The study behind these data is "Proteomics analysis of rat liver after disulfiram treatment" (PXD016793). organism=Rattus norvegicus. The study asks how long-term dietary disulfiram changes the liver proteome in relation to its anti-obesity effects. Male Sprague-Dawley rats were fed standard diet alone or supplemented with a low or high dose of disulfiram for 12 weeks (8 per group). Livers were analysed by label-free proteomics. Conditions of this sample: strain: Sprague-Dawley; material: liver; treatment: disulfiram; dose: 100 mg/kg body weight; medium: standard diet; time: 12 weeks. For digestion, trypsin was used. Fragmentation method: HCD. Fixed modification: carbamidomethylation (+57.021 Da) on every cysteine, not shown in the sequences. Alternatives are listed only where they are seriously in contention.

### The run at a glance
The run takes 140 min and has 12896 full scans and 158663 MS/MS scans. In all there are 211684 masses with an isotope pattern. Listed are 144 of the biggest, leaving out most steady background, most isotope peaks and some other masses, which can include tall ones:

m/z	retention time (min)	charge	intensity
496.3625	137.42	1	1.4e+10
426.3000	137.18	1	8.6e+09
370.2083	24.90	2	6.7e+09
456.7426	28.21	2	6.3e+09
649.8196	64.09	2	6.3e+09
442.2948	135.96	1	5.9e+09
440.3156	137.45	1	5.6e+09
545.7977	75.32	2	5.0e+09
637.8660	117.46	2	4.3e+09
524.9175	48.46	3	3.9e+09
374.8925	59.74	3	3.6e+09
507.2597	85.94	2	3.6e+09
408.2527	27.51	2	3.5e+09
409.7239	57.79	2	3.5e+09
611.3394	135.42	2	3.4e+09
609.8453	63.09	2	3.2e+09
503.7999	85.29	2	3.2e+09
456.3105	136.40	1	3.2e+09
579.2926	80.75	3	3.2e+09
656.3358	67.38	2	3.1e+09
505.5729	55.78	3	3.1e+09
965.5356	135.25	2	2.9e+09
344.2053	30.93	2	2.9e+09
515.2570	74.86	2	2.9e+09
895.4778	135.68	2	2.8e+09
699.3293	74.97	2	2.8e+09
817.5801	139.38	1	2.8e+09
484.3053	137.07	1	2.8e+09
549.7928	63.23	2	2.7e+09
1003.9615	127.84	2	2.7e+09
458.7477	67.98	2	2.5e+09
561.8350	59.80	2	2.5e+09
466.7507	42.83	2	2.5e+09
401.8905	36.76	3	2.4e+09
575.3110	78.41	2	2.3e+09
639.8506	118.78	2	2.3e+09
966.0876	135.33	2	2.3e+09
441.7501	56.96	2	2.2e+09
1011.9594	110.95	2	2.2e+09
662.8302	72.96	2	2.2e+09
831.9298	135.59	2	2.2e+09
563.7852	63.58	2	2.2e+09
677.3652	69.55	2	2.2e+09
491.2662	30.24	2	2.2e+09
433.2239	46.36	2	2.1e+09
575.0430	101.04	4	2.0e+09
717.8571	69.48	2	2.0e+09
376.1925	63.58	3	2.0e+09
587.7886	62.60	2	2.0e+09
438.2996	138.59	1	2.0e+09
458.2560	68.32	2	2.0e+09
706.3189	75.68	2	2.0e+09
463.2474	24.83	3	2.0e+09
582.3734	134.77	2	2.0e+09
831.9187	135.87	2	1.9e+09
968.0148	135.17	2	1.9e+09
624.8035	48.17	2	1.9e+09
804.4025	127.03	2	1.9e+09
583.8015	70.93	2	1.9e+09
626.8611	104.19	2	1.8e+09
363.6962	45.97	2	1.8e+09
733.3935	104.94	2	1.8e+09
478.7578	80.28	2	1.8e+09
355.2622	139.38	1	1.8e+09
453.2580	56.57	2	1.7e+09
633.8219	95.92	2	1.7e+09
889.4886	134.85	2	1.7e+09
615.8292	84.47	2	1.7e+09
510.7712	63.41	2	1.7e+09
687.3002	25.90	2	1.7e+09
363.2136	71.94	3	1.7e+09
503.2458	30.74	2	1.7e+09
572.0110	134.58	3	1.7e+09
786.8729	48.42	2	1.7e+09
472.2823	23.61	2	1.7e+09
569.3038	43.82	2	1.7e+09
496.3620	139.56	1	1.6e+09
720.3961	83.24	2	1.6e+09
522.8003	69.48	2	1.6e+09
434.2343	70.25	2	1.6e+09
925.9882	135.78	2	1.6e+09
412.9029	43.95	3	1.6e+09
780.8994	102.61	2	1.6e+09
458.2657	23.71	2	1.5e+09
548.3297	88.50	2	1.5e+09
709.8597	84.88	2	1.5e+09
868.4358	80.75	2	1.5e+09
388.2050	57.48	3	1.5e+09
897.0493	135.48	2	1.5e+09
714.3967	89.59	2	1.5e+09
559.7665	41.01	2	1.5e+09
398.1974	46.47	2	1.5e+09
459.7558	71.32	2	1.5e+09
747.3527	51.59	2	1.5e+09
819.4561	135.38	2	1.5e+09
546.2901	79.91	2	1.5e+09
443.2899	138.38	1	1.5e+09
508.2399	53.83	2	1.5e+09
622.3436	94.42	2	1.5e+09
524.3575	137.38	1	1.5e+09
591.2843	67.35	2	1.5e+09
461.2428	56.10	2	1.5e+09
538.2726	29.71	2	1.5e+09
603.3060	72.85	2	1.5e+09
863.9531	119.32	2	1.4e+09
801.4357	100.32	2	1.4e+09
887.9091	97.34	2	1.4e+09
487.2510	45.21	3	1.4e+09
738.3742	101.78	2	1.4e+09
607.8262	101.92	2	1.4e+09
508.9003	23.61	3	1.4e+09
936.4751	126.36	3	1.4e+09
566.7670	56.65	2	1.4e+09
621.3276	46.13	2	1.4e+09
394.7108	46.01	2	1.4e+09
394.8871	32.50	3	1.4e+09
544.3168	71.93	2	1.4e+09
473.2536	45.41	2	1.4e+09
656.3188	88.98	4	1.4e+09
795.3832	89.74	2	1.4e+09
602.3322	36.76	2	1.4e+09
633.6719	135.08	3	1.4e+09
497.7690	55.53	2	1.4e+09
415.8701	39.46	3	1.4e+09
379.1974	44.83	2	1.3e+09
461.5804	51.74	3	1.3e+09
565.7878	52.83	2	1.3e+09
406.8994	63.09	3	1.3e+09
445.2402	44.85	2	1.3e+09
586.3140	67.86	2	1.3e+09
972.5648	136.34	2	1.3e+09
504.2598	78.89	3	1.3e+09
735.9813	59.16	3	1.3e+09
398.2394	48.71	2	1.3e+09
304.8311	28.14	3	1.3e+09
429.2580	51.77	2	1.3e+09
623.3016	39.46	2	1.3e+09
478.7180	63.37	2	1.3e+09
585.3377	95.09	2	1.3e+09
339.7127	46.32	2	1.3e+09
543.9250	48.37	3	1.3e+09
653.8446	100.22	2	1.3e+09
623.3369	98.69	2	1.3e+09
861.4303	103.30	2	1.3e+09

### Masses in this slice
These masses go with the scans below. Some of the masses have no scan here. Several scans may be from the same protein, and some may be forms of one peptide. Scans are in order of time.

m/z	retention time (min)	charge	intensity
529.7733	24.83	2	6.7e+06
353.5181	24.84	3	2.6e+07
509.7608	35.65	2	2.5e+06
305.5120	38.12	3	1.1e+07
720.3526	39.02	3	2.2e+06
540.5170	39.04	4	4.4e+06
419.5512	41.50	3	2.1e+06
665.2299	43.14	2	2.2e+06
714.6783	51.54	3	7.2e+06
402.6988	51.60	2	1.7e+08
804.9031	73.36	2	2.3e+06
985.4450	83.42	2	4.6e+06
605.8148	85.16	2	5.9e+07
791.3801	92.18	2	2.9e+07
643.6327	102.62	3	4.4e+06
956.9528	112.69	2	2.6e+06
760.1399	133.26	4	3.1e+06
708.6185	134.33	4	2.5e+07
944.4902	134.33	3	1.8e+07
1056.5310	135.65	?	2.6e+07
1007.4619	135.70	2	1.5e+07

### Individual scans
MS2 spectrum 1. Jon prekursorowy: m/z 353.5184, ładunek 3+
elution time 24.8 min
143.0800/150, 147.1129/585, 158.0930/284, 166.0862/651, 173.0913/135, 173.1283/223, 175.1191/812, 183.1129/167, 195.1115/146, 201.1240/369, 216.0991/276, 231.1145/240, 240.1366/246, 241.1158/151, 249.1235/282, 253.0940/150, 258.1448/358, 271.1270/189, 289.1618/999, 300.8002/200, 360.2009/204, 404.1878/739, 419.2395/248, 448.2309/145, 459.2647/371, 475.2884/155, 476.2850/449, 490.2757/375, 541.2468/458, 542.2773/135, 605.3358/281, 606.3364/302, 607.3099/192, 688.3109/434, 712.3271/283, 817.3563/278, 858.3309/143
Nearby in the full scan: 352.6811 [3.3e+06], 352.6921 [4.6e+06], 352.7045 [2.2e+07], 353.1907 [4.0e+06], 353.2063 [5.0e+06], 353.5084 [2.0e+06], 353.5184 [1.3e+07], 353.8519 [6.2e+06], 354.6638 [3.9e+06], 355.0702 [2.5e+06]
Matches: {"LKEFHDGGR": "99%"}
From: Androgen-dependent TFPI-regulating protein (Adtrp, Q5M828)
Peak assignments:
ion	m/z
y_3	289.16
y_1	175.12
y_4	404.19
y_5	541.25
y_6	688.31
y_1-17	158.09
y_7	817.36
y_5(2+)	271.13

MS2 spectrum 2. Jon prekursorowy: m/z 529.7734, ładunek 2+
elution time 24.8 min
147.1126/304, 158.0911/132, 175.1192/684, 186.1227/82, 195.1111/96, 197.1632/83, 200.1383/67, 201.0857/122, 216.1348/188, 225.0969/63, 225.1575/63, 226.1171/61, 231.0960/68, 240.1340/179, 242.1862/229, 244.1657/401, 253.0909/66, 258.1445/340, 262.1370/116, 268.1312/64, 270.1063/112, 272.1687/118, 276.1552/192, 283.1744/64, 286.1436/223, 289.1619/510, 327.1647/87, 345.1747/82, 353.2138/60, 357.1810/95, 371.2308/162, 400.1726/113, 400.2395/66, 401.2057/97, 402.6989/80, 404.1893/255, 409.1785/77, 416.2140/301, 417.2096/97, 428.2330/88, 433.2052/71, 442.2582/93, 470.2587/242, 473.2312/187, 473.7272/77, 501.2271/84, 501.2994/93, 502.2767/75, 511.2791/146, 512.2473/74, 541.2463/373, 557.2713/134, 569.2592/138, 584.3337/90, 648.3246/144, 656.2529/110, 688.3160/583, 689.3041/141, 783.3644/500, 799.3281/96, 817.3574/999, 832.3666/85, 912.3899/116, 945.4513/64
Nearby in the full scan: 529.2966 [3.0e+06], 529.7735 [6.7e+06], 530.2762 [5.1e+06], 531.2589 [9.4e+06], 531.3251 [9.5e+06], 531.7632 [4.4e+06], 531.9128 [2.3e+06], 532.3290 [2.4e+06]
The same neutral mass as scan 1, at another charge and at about the same time. Shared peaks include that scan's y_1, y_3, y_4, y_5, y_6 and y_7.
Matches: {"LKEFHDGGR": "99%"}
From: Androgen-dependent TFPI-regulating protein (Adtrp, Q5M828)
Peak assignments:
ion	m/z
y_7	817.36
y_1	175.12
y_6	688.32
y_3	289.16
y_5	541.25
KE internal	258.14
y_4	404.19
b_2	242.19
y_8(2+)	473.23
KE-18 internal	240.13
b_3	371.23
y_1-17	158.09
y_7-18(2+)	400.17
y_7(2+)	409.18
HD internal	253.09
y_8	945.45
HD-28 internal	225.10
b_2-17	225.16
b_3-18	353.21

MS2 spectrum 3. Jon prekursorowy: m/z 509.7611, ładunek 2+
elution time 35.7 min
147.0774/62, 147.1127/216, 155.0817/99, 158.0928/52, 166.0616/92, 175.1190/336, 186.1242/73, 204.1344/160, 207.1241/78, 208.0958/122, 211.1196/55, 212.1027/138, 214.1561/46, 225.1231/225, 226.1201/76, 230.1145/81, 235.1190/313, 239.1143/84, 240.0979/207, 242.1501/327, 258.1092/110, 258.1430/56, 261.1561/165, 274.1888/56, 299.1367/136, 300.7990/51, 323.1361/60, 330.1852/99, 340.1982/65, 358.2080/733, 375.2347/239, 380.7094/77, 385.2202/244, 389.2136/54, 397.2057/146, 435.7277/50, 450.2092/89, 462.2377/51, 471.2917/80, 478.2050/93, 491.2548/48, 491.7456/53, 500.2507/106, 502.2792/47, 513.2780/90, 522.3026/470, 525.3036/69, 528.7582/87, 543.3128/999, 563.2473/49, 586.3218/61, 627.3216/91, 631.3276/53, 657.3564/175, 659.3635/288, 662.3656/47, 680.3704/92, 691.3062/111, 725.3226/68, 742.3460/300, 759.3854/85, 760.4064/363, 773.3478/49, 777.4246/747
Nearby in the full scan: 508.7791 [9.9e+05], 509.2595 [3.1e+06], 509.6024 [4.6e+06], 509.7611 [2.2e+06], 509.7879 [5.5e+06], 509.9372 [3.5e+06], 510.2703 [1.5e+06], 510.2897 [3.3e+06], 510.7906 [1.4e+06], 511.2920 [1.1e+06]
Matches: {"EQTHFTVR picked at isotope +1": "99%"}
From: Large ribosomal subunit protein bL12m (Mrpl12, D3ZXF9)
Peak assignments:
ion	m/z
y_3-17	358.21
y_4	522.30
y_6	760.41
y_1	175.12
y_5	659.36
y_3	375.23
b_2-18	240.10
b_2	258.11
precursor-18(2+)	500.25
y_5(2+)	330.19
b_4-18	478.21
a_2	230.11
y_6(2+)	380.71
y_2	274.19
y_1-17	158.09
y_7-18(2+)	435.73

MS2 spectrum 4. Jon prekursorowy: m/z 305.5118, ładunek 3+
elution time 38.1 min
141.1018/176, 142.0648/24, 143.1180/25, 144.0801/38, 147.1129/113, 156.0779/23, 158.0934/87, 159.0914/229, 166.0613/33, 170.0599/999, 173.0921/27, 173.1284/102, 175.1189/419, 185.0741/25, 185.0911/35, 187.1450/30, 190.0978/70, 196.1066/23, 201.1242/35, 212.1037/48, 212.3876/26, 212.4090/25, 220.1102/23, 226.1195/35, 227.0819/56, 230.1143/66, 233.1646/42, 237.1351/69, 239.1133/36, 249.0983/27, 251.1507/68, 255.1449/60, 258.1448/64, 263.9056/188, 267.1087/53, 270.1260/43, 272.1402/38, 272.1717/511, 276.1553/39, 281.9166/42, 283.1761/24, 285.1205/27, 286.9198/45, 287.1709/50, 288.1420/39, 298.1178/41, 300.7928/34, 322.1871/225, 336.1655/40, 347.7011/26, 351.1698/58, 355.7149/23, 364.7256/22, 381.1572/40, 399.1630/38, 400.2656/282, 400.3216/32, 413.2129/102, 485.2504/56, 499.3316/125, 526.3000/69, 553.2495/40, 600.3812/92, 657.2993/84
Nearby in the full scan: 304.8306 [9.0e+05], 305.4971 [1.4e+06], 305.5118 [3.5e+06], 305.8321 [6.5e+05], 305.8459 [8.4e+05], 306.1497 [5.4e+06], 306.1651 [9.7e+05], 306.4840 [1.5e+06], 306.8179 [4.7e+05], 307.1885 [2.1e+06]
Matches: {"WGATVKPR": "99%"}
From: Androgen-dependent TFPI-regulating protein (Adtrp, Q5M828)
Peak assignments:
ion	m/z
y_2	272.17
y_1	175.12
y_3	400.27
immonium W	159.09
b_6(2+)	322.19
y_4	499.33
y_5	600.38
y_1-17	158.09
GAT internal	230.11
y_2-17	255.14
GAT-18 internal	212.10
y_7-18(2+)	355.71
y_7(2+)	364.73

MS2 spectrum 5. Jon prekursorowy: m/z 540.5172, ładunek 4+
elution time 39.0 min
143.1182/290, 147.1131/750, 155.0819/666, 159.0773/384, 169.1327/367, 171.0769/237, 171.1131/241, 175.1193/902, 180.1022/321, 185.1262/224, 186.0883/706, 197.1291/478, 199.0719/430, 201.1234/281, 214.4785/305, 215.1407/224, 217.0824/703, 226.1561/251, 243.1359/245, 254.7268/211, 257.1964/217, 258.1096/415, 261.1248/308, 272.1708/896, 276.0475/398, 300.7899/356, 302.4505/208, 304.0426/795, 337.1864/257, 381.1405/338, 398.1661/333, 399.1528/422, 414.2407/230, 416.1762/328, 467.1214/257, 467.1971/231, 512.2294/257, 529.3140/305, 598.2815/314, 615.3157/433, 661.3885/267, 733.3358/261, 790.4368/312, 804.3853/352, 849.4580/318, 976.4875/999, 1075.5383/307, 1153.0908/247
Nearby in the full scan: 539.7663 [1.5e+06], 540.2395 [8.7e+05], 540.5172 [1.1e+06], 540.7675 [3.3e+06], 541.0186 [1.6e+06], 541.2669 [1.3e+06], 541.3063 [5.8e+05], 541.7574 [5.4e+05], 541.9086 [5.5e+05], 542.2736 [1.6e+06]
Matches: {"QETGISEGQGPVGEEEEKKK": "90%"}
From: Density-regulated protein (Denr, B0BNB2)
Peak assignments:
ion	m/z
y_8	976.49
y_1	147.11
y_11(2+)	615.32
b_4-17	399.15
b_2	258.11
b_4-18	398.17
b_4	416.18
b_6-18	598.28
y_6	790.44
y_5	661.39
b_5-17	512.23
y_2-18	257.20

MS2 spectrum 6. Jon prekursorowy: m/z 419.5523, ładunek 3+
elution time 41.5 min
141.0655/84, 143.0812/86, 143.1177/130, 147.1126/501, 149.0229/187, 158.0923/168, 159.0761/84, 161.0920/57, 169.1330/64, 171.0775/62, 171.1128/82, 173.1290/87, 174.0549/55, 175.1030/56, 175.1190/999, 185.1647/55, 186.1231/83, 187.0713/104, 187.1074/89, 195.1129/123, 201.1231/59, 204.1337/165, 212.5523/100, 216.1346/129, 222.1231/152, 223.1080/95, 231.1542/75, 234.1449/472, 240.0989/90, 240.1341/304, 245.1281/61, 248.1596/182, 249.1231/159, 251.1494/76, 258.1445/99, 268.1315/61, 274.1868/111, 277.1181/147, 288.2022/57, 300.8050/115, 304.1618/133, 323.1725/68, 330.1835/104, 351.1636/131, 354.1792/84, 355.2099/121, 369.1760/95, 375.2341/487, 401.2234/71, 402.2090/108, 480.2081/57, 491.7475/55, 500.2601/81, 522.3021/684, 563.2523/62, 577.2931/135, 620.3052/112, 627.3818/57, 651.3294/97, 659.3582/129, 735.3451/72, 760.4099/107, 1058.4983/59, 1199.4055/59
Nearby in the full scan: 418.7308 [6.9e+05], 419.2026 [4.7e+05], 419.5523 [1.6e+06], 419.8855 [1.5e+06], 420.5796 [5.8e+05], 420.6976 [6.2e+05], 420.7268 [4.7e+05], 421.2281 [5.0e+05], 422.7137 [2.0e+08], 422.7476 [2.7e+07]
Matches: {"[Gln->pyro-Glu]-QKEQTHFTVR": "99%"}
From: Large ribosomal subunit protein bL12m (Mrpl12, D3ZXF9)
Peak assignments:
ion	m/z
y_1	175.12
y_4	522.30
y_3	375.23
b_2	240.13
y_1-17	158.09
b_4(2+)	249.12
b_2-18	222.12
b_3-18	351.16
y_5	659.36
y_2	274.19
y_6	760.41
y_5(2+)	330.18
KE internal	258.14
b_3	369.18
b_2-17	223.11
TV-28 internal	173.13
b_6	735.35
TV internal	201.12
b_4-17	480.21

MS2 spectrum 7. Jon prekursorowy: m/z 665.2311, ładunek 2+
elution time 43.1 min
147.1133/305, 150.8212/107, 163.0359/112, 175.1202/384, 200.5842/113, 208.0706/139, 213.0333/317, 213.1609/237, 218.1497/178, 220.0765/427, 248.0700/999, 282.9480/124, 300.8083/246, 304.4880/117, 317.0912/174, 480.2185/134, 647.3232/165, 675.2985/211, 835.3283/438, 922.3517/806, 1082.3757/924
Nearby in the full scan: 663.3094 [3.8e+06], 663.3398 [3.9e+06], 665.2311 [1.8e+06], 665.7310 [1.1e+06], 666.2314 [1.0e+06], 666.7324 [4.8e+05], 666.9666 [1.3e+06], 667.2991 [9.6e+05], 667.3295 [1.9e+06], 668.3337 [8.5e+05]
Matches: unassigned

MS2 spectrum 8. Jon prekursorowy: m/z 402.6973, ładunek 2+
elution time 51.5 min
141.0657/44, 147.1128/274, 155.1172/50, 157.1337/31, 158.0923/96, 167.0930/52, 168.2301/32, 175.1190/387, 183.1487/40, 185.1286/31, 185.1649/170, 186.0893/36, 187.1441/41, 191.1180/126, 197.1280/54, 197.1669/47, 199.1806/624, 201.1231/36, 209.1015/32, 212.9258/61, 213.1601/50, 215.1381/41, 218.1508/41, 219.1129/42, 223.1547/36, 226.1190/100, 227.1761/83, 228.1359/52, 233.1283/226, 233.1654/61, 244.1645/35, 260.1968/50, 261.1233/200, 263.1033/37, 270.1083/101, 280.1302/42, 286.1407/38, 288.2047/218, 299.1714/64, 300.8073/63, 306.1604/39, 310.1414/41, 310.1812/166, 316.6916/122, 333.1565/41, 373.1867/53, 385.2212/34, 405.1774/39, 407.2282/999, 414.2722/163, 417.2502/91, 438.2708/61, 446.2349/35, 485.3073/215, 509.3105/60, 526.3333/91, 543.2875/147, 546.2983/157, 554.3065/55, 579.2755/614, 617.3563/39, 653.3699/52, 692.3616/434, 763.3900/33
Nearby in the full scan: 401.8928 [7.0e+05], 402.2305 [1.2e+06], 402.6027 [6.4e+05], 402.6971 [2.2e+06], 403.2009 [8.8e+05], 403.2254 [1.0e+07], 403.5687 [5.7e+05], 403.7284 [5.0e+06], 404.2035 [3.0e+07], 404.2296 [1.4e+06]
Matches: unidentified

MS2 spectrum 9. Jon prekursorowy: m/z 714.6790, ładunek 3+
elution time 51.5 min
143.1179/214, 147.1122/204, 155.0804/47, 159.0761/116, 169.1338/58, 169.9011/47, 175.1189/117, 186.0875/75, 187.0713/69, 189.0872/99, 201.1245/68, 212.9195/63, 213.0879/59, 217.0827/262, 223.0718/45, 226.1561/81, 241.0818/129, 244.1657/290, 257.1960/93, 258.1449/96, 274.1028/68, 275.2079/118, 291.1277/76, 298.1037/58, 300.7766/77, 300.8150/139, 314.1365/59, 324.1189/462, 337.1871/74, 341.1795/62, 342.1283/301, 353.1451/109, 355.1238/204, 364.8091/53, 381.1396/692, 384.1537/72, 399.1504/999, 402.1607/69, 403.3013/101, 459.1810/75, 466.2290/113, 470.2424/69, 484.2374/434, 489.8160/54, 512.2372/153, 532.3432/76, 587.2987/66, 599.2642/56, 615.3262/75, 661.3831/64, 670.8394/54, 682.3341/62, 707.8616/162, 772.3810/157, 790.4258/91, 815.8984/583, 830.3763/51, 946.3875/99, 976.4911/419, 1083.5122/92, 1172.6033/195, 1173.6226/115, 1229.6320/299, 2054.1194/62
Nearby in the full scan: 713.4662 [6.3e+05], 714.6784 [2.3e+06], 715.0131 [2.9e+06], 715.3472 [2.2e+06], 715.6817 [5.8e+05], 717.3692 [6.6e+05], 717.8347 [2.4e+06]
Against scan 5, this peptide measures about 17.02 Da lighter. Recurring here: scan 5's y_1, y_5, y_6, y_8 and y_11(2+). Moved by the same mass: that scan's b_2 to 241.08, b_4 to 399.15.
Matches: {"[Gln->pyro-Glu]-QETGISEGQGPVGEEEEKKK": "99%"}
From: Density-regulated protein (Denr, B0BNB2)
Peak assignments:
ion	m/z
b_4	399.15
b_4-18	381.14
y_15(2+)	815.90
b_3-18	324.12
a_5	484.24
y_8	976.49
b_3	342.13
y_11	1229.63
SE internal	217.08
y_1	147.11
y_10	1172.60
y_13(2+)	707.86
y_14(2+)	772.38
b_5	512.24
b_2	241.08
y_2	275.21
TG internal	159.08
y_3	403.30
SE-28 internal	189.09
EK internal	258.14
y_2-18	257.20
y_6	790.43
y_4	532.34
GQ internal	186.09
y_11(2+)	615.33
EG internal	187.07
SEGQ internal	402.16
IS internal	201.12
SEG internal	274.10
y_5	661.38
a_2	213.09
a_3	314.14
b_6	599.26
y_12-17(2+)	670.84
GP internal	155.08
b_2-18	223.07

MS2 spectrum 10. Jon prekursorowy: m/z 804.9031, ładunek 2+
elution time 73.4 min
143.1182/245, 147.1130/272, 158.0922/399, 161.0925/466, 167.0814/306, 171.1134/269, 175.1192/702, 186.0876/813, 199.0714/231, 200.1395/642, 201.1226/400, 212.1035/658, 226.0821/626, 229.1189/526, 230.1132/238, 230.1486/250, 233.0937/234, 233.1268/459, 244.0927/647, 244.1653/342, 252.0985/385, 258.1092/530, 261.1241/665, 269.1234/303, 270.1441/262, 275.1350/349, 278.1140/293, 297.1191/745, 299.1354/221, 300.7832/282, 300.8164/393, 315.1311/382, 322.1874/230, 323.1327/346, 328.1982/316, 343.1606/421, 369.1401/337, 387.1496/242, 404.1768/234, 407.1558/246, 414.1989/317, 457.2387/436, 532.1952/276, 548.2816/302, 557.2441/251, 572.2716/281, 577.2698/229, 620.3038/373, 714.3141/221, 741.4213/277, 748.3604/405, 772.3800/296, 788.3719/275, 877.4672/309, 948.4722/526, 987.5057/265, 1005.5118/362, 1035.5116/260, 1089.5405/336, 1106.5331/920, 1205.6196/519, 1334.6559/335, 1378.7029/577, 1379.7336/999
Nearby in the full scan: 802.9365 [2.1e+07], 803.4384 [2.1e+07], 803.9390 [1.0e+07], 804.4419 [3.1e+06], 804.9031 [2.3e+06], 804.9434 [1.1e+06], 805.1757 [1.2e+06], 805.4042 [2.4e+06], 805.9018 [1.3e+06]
Matches: {"AKQEYQSLSAVENAA": "90%"}
From: Small ribosomal subunit protein mS27 (Mrps27, D4A3E8)
Peak assignments:
ion	m/z
b_10	1106.53
ENA-18 internal	297.12
b_2	200.14
y_3-17	258.11
b_8	948.47
b_11	1205.62
y_2	161.09
b_4	457.24
VEN internal	343.16
b_6	748.36
ENA internal	315.13
b_5	620.30
y_3	275.14
b_12	1334.66
AVEN internal	414.20
b_3	328.20
b_9	1035.51
y_4-17	387.15
y_4	404.18

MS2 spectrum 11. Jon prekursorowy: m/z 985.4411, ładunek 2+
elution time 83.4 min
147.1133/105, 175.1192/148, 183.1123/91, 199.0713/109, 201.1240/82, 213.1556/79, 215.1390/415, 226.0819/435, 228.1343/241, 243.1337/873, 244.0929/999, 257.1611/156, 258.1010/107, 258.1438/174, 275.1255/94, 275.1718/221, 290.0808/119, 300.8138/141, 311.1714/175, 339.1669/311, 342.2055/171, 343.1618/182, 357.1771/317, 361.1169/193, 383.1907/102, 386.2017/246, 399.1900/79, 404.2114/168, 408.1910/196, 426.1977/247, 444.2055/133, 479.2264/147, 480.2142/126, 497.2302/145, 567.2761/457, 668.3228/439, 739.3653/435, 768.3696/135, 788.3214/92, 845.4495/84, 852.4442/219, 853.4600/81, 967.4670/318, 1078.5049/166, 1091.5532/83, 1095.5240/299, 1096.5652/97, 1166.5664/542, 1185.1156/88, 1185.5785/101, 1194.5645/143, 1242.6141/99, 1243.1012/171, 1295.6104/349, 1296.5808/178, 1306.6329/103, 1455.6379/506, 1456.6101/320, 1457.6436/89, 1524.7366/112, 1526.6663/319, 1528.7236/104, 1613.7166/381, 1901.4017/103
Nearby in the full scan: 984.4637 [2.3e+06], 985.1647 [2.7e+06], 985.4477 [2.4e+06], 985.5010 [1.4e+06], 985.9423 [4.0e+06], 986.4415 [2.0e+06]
Matches: {"ENLSACEAQDLATYEQK": "99%"}
From: Small ribosomal subunit protein mS27 (Mrps27, D4A3E8)
Peak assignments:
ion	m/z
b_2	244.09
y_10	1166.57
y_12	1455.64
y_4	567.28
y_5	668.32
y_6	739.37
b_2-18	226.08
y_14	1613.72
y_11	1295.61
y_13	1526.67
y_8	967.47
b_3	357.18
b_3-18	339.17
y_9	1095.52
b_4-18	426.20
y_3-18	386.20
NL internal	228.13
y_2	275.17
y_7	852.44
ACE internal	361.12
y_2-17	258.14
y_3	404.21
y_9-17	1078.50
y_2-18	257.16
b_5-18	497.23
b_4	444.21
CE internal	290.08
y_1	147.11
LS-18 internal	183.11
LS internal	201.12

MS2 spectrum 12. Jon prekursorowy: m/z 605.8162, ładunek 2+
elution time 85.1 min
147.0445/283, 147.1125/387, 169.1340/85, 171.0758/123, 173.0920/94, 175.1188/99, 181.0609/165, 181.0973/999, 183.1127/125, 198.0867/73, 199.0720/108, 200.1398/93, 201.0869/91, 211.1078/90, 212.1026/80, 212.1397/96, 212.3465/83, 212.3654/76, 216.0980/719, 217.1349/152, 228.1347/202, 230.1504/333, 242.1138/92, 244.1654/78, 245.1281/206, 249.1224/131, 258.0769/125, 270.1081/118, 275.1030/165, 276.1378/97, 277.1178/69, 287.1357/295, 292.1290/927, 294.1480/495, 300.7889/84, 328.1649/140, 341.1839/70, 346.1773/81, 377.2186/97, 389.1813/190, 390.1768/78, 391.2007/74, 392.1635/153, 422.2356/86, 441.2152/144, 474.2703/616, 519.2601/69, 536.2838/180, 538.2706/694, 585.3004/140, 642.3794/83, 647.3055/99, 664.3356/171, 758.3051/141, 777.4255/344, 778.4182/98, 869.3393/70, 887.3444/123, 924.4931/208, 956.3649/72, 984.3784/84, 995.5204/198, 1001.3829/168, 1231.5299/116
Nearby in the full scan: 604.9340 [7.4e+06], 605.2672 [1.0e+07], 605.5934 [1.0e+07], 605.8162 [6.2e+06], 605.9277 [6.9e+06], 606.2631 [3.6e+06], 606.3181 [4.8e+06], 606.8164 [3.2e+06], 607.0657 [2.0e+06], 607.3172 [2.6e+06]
Matches: {"TNAFLQNFQK": "99%"}
From: Nipsnap homolog 3A (C. elegans) (Nipsnap3b, A0A8I6G695)
Peak assignments:
ion	m/z
b_2	216.10
y_1	147.11
y_6	777.43
b_3	287.14
y_7	924.49
y_8	995.52
y_4	536.28
y_5	664.34
b_3-17	270.11
b_2-17	199.07
y_5-17	647.31
y_3	422.24
QNF internal	390.18
b_2-18	198.09
y_4-17	519.26

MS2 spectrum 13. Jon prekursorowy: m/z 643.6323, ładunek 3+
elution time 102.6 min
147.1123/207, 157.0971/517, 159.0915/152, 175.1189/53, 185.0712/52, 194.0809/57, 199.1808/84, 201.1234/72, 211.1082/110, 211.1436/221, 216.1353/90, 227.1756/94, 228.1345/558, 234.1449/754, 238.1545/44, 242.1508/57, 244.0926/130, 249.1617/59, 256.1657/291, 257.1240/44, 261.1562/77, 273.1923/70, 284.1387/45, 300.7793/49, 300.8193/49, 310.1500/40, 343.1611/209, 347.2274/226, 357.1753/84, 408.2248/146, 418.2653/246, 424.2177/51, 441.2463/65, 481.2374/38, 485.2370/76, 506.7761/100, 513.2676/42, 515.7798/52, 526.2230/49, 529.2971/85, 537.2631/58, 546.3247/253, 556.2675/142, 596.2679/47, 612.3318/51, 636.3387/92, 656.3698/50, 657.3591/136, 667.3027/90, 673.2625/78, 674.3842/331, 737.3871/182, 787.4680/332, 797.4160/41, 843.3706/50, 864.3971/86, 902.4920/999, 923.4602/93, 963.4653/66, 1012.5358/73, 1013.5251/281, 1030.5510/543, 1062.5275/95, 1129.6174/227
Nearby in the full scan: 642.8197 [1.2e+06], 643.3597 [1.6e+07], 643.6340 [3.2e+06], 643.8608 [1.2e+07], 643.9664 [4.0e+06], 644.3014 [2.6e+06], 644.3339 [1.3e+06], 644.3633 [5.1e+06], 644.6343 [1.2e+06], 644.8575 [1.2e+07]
Matches: {"TAHSEM[Oxidation]IGYWTVEFGGK": "90%"}
From: Nipsnap homolog 3A (C. elegans) (Nipsnap3b, A0A8I6G695)
Peak assignments:
ion	m/z
y_1	147.11
y_7	737.39
immonium W	159.09
y_4	408.22
y_8	923.46
y_6	636.34
b_6	673.26
y_3	261.16
y_5	537.26
b_8	843.37
b_5	526.22
b_3	310.15
Further peaks fit a co-eluting peptide: GVVQDLQQAISK, charge 2, m/z 643.36; its peaks: b_2 157.10, y_2 234.14, b_3 256.17, y_3 347.23, y_4 418.27, y_5 546.32, b_6 612.33, y_6 674.38, y_7 787.47, y_8 902.49, y_9 1030.55, y_10 1129.62

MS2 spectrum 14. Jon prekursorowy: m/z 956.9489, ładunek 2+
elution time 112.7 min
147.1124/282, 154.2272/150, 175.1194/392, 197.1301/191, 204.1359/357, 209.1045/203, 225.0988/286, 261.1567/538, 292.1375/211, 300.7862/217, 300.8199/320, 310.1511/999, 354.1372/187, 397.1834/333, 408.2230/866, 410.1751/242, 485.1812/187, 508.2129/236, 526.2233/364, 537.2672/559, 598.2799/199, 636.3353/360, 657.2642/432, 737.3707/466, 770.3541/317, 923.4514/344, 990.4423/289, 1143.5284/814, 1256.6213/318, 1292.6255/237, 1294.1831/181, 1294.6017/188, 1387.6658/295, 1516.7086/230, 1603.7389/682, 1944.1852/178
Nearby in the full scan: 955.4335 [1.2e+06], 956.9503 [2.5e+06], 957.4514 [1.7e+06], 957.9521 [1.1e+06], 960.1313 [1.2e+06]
Relative to scan 13, the neutral mass is about 15.99 Da lighter. Shared peaks include that scan's b_5, y_1, y_3, y_4, y_5, y_6, y_7 and y_8. Moved by the same mass: scan 13's b_6 to 657.26.
Matches: {"TAHSEMIGYWTVEFGGK": "99%"}
From: Nipsnap homolog 3A (C. elegans) (Nipsnap3b, A0A8I6G695)
Peak assignments:
ion	m/z
b_3	310.15
y_4	408.22
y_10	1143.53
y_14	1603.74
y_5	537.27
y_3	261.16
y_7	737.37
b_6	657.26
b_5	526.22
y_6	636.34
y_2	204.14
y_8	923.45
b_4	397.18
y_11	1256.62
b_7	770.35
y_12	1387.67
b_9	990.44
HS internal	225.10
y_1	147.11
b_5-18	508.21
y_13	1516.71
b_3-18	292.14
AH internal	209.10
HSEM internal	485.18
HSE internal	354.14

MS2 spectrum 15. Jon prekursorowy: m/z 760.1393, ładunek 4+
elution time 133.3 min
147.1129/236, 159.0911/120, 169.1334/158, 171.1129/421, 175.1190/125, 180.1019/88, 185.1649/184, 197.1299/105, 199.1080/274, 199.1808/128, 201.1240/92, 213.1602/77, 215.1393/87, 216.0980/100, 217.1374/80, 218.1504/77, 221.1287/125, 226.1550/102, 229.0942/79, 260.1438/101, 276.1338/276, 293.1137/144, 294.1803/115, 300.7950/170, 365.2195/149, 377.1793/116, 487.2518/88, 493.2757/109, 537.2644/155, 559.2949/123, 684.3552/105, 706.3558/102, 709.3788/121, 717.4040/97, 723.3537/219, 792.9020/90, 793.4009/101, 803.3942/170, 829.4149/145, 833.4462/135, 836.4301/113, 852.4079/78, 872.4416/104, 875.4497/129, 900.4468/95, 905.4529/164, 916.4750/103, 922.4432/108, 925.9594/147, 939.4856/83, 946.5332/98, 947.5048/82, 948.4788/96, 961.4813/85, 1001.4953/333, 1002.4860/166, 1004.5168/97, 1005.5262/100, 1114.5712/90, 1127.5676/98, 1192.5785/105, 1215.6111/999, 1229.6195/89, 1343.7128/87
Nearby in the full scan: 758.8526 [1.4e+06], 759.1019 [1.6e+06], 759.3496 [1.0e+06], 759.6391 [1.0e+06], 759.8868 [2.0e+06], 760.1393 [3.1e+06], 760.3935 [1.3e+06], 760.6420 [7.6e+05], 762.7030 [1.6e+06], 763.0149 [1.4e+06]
Matches: {"TPPKEGVYELATFQMKPGGPALWGDAFK picked at isotope +2": "99%"}
From: Nipsnap homolog 3A (C. elegans) (Nipsnap3b, A0A8I6G695)
Peak assignments:
ion	m/z
y_12	1215.61
a_2	171.11
b_9	1001.50
FQ internal	276.13
b_2	199.11
y_1	147.11
y_6	723.35
y_5	537.26
y_3	365.22
y_17(2+)	925.96
YE internal	293.11
y_16(2+)	875.45
b_7	709.38
immonium W	159.09
TFQ internal	377.18
y_2	294.18
y_7	836.43
PGGPAL internal	493.28
b_8	872.44
PK internal	226.16
MK internal	260.14
y_15-17(2+)	793.40
y_9 M+1	1005.53
y_9	1004.52
b_10	1114.57
y_15-18(2+)	792.90
y_13	1343.71
y_18(2+)	961.48

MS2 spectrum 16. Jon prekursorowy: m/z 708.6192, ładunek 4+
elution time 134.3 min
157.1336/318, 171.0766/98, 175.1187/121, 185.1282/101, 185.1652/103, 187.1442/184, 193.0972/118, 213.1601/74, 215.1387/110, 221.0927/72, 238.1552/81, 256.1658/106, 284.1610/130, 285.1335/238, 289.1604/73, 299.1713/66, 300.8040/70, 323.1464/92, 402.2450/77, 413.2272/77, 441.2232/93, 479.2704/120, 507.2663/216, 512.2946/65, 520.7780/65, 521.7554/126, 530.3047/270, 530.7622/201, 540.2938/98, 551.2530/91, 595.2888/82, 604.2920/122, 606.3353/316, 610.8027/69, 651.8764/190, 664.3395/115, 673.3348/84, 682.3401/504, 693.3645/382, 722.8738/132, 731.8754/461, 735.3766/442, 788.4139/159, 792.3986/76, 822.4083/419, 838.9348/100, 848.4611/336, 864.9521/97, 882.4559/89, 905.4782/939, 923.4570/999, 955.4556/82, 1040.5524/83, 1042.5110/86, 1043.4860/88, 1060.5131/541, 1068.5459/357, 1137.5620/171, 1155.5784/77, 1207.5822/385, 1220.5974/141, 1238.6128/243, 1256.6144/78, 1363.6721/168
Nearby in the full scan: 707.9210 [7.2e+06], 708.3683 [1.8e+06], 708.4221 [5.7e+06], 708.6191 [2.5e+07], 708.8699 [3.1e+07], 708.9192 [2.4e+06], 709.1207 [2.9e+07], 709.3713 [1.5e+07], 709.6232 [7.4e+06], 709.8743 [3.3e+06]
Matches: {"AINAHVELGYSTLVGVFHTEYGALNR": "99%"}
From: Nipsnap homolog 3A (C. elegans) (Nipsnap3b, A0A8I6G695)
Peak assignments:
ion	m/z
y_8	923.46
b_9	905.48
y_9	1060.51
y_12(2+)	682.34
y_13(2+)	731.88
b_7	735.38
y_7	822.41
y_10	1207.58
y_6	693.36
b_10	1068.55
b_8	848.46
a_2	157.13
b_6	606.34
y_5	530.30
b_12-18	1238.61
FH internal	285.13
b_5	507.27
y_9(2+)	530.76
TL-28 internal	187.14
b_11-18	1137.56
y_12	1363.67
y_14(2+)	788.41
y_13-18(2+)	722.87
y_9-18(2+)	521.76
y_10(2+)	604.29
y_1	175.12
a_5	479.27
GY-28 internal	193.10
TL internal	215.14
VGV internal	256.17
LV-28 internal	185.17
b_2	185.13
y_15(2+)	838.93
GVFH internal	441.22
NAH internal	323.15
y_16(2+)	882.46
y_9-17	1043.49
y_9-18	1042.51
y_12-18(2+)	673.33
a_10	1040.55
y_10-18(2+)	595.29
b_12	1256.61
y_3	402.25
b_11	1155.58
LV internal	213.16
y_2	289.16
GY internal	221.09
b_3	299.17

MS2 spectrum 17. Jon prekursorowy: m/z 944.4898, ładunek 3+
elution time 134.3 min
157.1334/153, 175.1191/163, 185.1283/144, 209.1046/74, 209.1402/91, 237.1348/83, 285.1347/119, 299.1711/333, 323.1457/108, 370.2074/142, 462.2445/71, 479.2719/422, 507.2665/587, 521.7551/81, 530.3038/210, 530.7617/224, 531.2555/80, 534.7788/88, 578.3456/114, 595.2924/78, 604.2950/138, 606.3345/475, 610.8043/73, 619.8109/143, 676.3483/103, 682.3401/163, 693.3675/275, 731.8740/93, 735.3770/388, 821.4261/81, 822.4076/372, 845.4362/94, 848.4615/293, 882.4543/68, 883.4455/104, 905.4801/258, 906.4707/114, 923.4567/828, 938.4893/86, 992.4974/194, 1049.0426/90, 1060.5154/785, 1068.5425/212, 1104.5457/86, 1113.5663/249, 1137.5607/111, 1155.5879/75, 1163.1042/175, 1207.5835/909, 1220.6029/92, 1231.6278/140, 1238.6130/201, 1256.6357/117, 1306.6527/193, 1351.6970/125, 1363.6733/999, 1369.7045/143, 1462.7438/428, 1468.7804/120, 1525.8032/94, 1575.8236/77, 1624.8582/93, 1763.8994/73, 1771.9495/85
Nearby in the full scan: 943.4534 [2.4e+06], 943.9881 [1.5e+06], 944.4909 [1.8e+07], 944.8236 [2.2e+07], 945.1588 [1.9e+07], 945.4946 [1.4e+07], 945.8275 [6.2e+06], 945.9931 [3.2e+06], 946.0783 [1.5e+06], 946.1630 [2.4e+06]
The same neutral mass as scan 16, in a different charge state and at about the same time. Recurring here: scan 16's y_9, y_9(2+), y_10, y_10(2+), y_12, y_12(2+), y_13(2+) and y_16(2+).
Matches: {"AINAHVELGYSTLVGVFHTEYGALNR": "99%"}
From: Nipsnap homolog 3A (C. elegans) (Nipsnap3b, A0A8I6G695)
Peak assignments:
ion	m/z
y_12	1363.67
y_10	1207.58
y_8	923.46
y_9	1060.52
b_5	507.27
b_6	606.33
y_13	1462.74
a_5	479.27
b_7	735.38
y_7	822.41
b_3	299.17
b_8	848.46
y_6	693.37
b_9	905.48
y_20(2+)	1113.57
y_9(2+)	530.76
b_10	1068.54
y_5	530.30
b_12-18	1238.61
y_18(2+)	992.50
y_11	1306.65
y_21(2+)	1163.10
y_1	175.12
y_12(2+)	682.34
a_2	157.13
b_2	185.13
b_12-18(2+)	619.81
b_13	1369.70
b_4	370.21
y_22(2+)	1231.63
y_10(2+)	604.30
b_13-18	1351.70
b_14	1468.78
FH internal	285.13
b_12	1256.64
b_11-18	1137.56
NAH internal	323.15
b_15	1525.80
y_13(2+)	731.87
b_16	1624.86
HV-28 internal	209.14
y_19(2+)	1049.04
b_10(2+)	534.78
y_20-18(2+)	1104.55
precursor-18(3+)	938.49
b_17	1771.95
HV internal	237.13
y_9-18(2+)	521.76
y_10-18(2+)	595.29
y_14	1575.82
b_11	1155.59
AH internal	209.10
y_16	1763.90
y_16(2+)	882.45

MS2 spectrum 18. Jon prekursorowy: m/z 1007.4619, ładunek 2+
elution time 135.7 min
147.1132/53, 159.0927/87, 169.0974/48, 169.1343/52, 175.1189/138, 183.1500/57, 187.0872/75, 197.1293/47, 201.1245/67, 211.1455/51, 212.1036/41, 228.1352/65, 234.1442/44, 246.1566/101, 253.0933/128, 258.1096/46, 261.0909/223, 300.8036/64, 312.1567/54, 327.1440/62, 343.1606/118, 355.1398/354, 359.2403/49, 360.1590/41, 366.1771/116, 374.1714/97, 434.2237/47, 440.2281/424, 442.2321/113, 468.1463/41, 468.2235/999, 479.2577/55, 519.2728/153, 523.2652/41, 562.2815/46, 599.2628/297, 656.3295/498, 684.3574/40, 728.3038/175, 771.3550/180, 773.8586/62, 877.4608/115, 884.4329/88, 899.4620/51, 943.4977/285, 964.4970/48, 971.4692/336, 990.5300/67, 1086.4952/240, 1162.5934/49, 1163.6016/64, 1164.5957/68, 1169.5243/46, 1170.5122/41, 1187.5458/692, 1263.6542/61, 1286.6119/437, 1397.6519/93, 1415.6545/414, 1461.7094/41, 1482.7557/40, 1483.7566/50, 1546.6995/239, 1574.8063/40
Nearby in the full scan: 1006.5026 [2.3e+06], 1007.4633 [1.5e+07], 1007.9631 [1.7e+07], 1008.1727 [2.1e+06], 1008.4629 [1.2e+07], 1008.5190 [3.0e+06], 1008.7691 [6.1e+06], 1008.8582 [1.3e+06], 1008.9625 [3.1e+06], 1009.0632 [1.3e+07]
Matches: unknown

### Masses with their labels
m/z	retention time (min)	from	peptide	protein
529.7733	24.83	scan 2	LKEFHDGGR	Adtrp
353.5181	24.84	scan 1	LKEFHDGGR	Adtrp
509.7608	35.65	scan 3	EQTHFTVR picked at isotope +1	Mrpl12
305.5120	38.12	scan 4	WGATVKPR	Adtrp
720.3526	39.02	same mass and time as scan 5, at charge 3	QETGISEGQGPVGEEEEKKK	Denr
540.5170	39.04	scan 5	QETGISEGQGPVGEEEEKKK	Denr
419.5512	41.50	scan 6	[Gln->pyro-Glu]-QKEQTHFTVR	Mrpl12
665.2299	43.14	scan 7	unknown	-
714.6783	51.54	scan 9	[Gln->pyro-Glu]-QETGISEGQGPVGEEEEKKK	Denr
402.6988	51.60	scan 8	unknown	-
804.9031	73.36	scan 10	AKQEYQSLSAVENAA	Mrps27
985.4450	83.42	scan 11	ENLSACEAQDLATYEQK	Mrps27
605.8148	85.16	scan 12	TNAFLQNFQK	Nipsnap3b
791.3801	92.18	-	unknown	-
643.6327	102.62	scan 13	TAHSEM[Oxidation]IGYWTVEFGGK	Nipsnap3b
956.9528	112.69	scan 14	TAHSEMIGYWTVEFGGK	Nipsnap3b
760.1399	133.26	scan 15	TPPKEGVYELATFQMKPGGPALWGDAFK picked at isotope +2	Nipsnap3b
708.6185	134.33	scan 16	AINAHVELGYSTLVGVFHTEYGALNR	Nipsnap3b
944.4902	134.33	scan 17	AINAHVELGYSTLVGVFHTEYGALNR	Nipsnap3b
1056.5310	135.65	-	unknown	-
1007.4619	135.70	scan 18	unknown	-

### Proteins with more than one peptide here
- Scans 1, 2 and 4: 2 peptides of Androgen-dependent TFPI-regulating protein (Adtrp, Q5M828). These scans cover residues 34-42 and 219-226 of its 230 residues.
- Scans 3 and 6: 2 peptides of Large ribosomal subunit protein bL12m (Mrpl12, D3ZXF9). These scans cover residues 202-211 of its 276 residues.
- Scans 10 and 11: 2 peptides of Small ribosomal subunit protein mS27 (Mrps27, D4A3E8). These scans cover residues 363-379 and 401-415 of its 415 residues.
- Scans 12, 13, 14, 15, 16 and 17: 4 peptides of Nipsnap homolog 3A (C. elegans) (Nipsnap3b, A0A8I6G695). These scans cover residues 78-87, 93-109, 168-195 and 197-222 of its 276 residues.